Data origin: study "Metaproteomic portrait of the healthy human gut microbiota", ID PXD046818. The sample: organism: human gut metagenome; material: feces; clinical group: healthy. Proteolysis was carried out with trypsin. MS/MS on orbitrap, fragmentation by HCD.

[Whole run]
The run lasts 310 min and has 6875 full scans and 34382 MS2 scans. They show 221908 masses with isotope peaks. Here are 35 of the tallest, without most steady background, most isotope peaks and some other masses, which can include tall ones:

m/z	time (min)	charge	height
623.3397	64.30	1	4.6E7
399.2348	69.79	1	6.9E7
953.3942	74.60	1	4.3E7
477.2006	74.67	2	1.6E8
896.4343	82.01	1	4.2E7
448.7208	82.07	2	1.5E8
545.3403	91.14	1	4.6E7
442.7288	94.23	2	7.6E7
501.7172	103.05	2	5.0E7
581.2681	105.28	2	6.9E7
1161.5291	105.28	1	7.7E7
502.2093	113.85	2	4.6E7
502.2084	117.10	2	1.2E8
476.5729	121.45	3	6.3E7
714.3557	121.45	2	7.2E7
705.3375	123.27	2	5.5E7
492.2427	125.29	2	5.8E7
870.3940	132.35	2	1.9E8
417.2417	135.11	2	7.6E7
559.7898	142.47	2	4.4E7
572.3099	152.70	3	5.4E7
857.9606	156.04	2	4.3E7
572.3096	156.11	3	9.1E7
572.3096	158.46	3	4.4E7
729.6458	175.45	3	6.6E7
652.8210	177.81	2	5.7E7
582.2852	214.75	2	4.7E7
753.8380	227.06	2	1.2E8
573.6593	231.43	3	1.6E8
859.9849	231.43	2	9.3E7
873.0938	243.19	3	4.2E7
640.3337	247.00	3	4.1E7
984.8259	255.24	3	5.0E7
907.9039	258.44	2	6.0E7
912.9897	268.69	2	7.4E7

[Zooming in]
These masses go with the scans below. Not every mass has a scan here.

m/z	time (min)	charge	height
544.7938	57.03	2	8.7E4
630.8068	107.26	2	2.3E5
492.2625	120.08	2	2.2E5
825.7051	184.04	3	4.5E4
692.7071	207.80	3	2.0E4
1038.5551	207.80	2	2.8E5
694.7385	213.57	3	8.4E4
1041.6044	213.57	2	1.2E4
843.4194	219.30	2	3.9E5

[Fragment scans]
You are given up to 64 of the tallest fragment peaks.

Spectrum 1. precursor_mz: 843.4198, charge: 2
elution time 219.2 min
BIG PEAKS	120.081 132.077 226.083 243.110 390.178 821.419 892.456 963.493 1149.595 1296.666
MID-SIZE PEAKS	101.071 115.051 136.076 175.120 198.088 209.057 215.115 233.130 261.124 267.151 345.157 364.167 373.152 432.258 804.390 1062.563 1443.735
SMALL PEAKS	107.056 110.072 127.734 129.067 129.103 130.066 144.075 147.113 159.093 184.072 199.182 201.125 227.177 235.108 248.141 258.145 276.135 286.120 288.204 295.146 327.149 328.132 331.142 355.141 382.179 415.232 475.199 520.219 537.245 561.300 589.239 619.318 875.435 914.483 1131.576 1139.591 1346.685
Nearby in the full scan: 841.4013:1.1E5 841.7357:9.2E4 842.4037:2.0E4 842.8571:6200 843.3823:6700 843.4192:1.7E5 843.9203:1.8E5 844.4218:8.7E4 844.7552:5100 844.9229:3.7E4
Peptide call: NQFFSVAAPYESGLR, 0.99
Ion assignments:
m/z 101.07: immonium Q
m/z 120.08: immonium F
m/z 136.08: immonium Y
m/z 175.12: y1
m/z 215.12: a2
m/z 226.08: b2-NH3
m/z 233.13: internal PY-CO
m/z 235.11: internal FS
m/z 243.11: b2
m/z 248.14: internal QF-CO
m/z 258.15: internal SVA
m/z 261.12: internal PY
m/z 267.15: internal FF-CO
m/z 276.14: internal QF
m/z 288.20: y2
m/z 295.15: internal FF
m/z 364.17: internal FFS-H2O
m/z 373.15: b3-NH3
m/z 382.18: internal FFS
m/z 390.18: b3
m/z 415.23: y4-NH3
m/z 432.26: y4
m/z 520.22: b4-NH3
m/z 537.25: b4
m/z 561.30: y5
m/z 804.39: y7-NH3
m/z 821.42: y7
m/z 875.44: y8-NH3
m/z 892.46: y8
m/z 963.49: y9
m/z 1062.56: y10
m/z 1131.58: y11-H2O
m/z 1149.60: y11
m/z 1296.67: y12
m/z 1443.74: y13

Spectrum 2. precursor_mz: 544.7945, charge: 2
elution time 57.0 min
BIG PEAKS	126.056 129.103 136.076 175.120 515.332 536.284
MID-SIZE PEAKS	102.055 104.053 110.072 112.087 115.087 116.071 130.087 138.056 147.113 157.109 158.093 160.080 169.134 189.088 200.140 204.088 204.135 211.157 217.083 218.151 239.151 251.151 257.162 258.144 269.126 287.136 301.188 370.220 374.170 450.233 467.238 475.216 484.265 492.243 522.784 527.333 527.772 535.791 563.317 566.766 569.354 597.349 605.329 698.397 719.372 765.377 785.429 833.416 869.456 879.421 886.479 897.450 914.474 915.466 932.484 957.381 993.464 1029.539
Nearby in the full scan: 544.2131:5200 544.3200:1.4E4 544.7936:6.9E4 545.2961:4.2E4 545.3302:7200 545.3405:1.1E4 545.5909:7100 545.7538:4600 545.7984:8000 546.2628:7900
Peptide call: RVNNITSER, 0.99
Ion assignments:
m/z 102.06: immonium E
m/z 112.09: immonium R-NH3
m/z 157.11: y1-H2O
m/z 158.09: y1-NH3
m/z 175.12: y1
m/z 189.09: internal TS
m/z 217.08: internal SE
m/z 239.15: b2-NH3
m/z 287.14: y2-NH3
m/z 370.22: b3
m/z 374.17: y3-NH3
m/z 467.24: b4-NH3
m/z 475.22: y4-NH3
m/z 484.27: b4
m/z 492.24: y4
m/z 535.79: p-H2O 2+
m/z 536.28: p-NH3 2+
m/z 569.35: a5
m/z 597.35: b5
m/z 605.33: y5
m/z 698.40: b6
m/z 719.37: y6
m/z 785.43: b7
m/z 833.42: y7
m/z 886.48: a8
m/z 897.45: b8-NH3
m/z 914.47: b8
m/z 915.47: y8-NH3
m/z 932.48: y8

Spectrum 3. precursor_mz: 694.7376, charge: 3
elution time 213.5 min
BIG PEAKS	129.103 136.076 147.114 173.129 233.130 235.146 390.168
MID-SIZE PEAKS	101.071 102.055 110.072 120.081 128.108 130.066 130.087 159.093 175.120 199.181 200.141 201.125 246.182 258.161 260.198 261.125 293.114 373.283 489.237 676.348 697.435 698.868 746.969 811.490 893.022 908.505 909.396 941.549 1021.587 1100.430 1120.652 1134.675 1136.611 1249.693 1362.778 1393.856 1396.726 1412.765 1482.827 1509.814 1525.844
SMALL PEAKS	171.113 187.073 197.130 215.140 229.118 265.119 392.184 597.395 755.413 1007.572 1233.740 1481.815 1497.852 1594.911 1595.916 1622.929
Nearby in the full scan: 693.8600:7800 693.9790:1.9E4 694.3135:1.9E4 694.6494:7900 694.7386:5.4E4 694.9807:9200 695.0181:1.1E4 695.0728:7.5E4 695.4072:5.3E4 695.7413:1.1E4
Peptide call: TVPYEVAEIRPQVGGIIIK, 0.99
Ion assignments:
m/z 101.07: immonium Q
m/z 102.06: immonium E
m/z 129.10: y1-H2O
m/z 130.09: y1-NH3
m/z 136.08: immonium Y
m/z 147.11: y1
m/z 171.11: internal VA
m/z 173.13: a2
m/z 197.13: internal VP
m/z 201.13: b2
m/z 229.12: internal EV
m/z 233.13: internal PY-CO
m/z 260.20: y2
m/z 261.13: internal PY
m/z 265.12: internal YE-CO
m/z 293.11: internal YE
m/z 373.28: y3
m/z 390.17: internal PYE
m/z 392.18: internal YEV
m/z 489.24: internal VPYE
m/z 597.40: y11 2+
m/z 697.44: y13 2+
m/z 746.97: y14 2+
m/z 811.49: y15 2+
m/z 893.02: y16 2+
m/z 941.55: y17 2+
m/z 1393.86: y13

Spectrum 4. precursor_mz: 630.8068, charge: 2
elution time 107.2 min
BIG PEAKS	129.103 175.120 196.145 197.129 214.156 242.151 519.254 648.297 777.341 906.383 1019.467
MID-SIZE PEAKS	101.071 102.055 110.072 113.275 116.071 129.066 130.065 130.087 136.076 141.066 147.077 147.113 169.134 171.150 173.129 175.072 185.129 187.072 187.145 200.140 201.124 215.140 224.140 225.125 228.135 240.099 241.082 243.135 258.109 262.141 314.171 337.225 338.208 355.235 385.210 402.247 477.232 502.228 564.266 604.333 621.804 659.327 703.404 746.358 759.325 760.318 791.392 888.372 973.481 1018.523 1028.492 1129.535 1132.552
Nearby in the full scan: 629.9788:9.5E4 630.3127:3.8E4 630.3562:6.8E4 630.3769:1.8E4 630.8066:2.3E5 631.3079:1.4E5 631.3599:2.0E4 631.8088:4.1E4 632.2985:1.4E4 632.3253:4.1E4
Peptide call: QLLEEESREQ, 0.99
Ion assignments:
m/z 101.07: a1
m/z 102.06: immonium E
m/z 129.07: y1-H2O
m/z 147.08: y1
m/z 214.16: a2
m/z 215.14: internal LE-CO
m/z 224.14: b2-H2O
m/z 225.13: b2-NH3
m/z 242.15: b2
m/z 243.14: internal LE
m/z 258.11: y2-H2O
m/z 337.23: b3-H2O
m/z 338.21: b3-NH3
m/z 355.24: b3
m/z 502.23: y4-NH3
m/z 519.25: y4
m/z 621.80: p-H2O 2+
m/z 648.30: y5
m/z 759.33: y6-H2O
m/z 760.32: y6-NH3
m/z 777.34: y6
m/z 888.37: y7-H2O
m/z 906.38: y7
m/z 1019.47: y8
m/z 1132.55: y9

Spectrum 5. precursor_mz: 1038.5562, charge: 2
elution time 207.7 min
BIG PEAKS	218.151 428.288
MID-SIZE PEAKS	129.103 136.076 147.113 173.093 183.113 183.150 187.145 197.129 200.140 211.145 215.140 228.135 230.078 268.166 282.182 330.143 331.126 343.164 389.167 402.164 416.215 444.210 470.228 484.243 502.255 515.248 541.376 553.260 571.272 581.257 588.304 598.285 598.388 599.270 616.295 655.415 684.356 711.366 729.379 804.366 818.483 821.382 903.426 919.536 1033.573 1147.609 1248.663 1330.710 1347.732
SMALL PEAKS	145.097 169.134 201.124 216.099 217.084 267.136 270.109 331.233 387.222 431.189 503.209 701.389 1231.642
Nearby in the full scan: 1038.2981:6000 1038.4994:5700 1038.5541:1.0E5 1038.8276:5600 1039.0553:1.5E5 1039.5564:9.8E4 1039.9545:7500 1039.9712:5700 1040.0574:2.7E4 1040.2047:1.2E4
Peptide call: LTATDNIVTNNTYGGLPIAK, 0.99
Ion assignments:
m/z 129.10: y1-H2O
m/z 136.08: immonium Y
m/z 145.10: internal TA-CO
m/z 147.11: y1
m/z 173.09: internal TA
m/z 183.15: internal LP-CO
m/z 187.15: a2
m/z 197.13: b2-H2O
m/z 200.14: y2-H2O
m/z 201.12: y2-NH3
m/z 211.15: internal LP
m/z 215.14: b2
m/z 216.10: internal TN
m/z 217.08: internal TD
m/z 218.15: y2
m/z 228.14: internal NI
m/z 230.08: internal DN
m/z 268.17: b3-H2O
m/z 282.18: internal PIA
m/z 330.14: internal TNN
m/z 331.13: internal TDN
m/z 331.23: y3
m/z 343.16: internal DNI
m/z 387.22: b4
m/z 389.17: internal TATD
m/z 402.16: internal ATDN
m/z 428.29: y4
m/z 431.19: internal TNNT
m/z 444.21: internal TDNI
m/z 484.24: b5-H2O
m/z 502.26: b5
m/z 541.38: y5
m/z 588.30: a6
m/z 598.29: b6-H2O
m/z 598.39: y6
m/z 599.27: b6-NH3
m/z 616.30: b6
m/z 655.42: y7
m/z 701.39: a7
m/z 711.37: b7-H2O
m/z 729.38: b7
m/z 818.48: y8
m/z 919.54: y9
m/z 1033.57: y10
m/z 1147.61: y11
m/z 1231.64: y12-NH3
m/z 1248.66: y12
m/z 1330.71: y13-NH3
m/z 1347.73: y13

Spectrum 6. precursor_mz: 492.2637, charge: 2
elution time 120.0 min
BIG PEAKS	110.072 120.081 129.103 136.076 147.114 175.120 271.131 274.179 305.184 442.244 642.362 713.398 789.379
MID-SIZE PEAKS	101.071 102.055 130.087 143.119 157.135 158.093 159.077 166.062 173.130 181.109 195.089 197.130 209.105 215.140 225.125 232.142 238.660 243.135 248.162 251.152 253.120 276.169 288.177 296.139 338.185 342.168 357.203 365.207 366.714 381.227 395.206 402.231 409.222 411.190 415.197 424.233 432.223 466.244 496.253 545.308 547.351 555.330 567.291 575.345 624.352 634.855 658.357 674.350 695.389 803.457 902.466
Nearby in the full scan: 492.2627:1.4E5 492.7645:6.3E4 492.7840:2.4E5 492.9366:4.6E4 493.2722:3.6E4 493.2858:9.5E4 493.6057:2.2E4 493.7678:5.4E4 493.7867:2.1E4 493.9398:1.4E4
Peptide call: [+27.9949]-ELASLHGTK, 0.85
Ion assignments:
m/z 102.06: immonium E
m/z 110.07: immonium H
m/z 129.10: y1-H2O
m/z 130.09: y1-NH3
m/z 147.11: y1
m/z 159.08: internal AS
m/z 195.09: internal HG
m/z 243.14: a2
m/z 248.16: y2
m/z 251.15: internal LH
m/z 253.12: b2-H2O
m/z 271.13: b2
m/z 296.14: internal HGT
m/z 305.18: y3
m/z 338.19: internal SLH
m/z 342.17: b3
m/z 357.20: y7 2+
m/z 395.21: internal SLHG
m/z 409.22: internal ASLH
m/z 411.19: b4-H2O
m/z 424.23: y4-H2O
m/z 442.24: y4
m/z 555.33: y5
m/z 624.35: y6-H2O
m/z 642.36: y6
m/z 695.39: y7-H2O
m/z 713.40: y7

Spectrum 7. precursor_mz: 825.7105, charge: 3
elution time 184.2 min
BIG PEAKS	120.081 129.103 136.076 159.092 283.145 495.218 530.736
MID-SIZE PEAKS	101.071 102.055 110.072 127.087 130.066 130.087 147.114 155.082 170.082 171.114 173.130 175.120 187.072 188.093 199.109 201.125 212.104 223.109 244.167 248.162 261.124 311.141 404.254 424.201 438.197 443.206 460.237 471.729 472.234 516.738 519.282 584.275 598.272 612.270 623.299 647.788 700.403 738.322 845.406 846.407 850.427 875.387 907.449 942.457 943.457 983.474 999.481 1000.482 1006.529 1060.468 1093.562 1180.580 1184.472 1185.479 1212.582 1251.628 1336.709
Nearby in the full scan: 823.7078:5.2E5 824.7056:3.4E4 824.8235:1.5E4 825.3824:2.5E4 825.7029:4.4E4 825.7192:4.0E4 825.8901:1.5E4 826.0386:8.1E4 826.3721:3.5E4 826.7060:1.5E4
Peptide call: GEEHWVHNAYASSVGNLYPMGR selected as M+1, 0.90
Ion assignments:
m/z 102.06: immonium E
m/z 110.07: immonium H
m/z 136.08: immonium Y
m/z 159.09: immonium W
m/z 175.12: y1
m/z 187.07: b2
m/z 261.12: internal YP
m/z 438.20: b7 2+
m/z 443.21: y4-NH3
m/z 460.24: y4
m/z 495.22: b8 2+
m/z 530.74: b9 2+
m/z 612.27: b10 2+
m/z 623.30: y5
m/z 647.79: b11 2+
m/z 738.32: b6
m/z 850.43: y7
m/z 875.39: b7
m/z 907.45: y8
m/z 1006.53: y9
m/z 1060.47: b9
m/z 1093.56: y10
m/z 1180.58: y11
m/z 1251.63: y12

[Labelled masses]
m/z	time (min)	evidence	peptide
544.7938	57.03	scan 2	RVNNITSER
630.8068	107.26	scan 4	QLLEEESREQ
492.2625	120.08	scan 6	[+27.9949]-ELASLHGTK
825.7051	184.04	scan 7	GEEHWVHNAYASSVGNLYPMGR selected as M+1
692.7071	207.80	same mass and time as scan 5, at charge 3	LTATDNIVTNNTYGGLPIAK
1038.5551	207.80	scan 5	LTATDNIVTNNTYGGLPIAK
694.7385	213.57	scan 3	TVPYEVAEIRPQVGGIIIK
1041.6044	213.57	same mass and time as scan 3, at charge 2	TVPYEVAEIRPQVGGIIIK
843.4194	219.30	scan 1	NQFFSVAAPYESGLR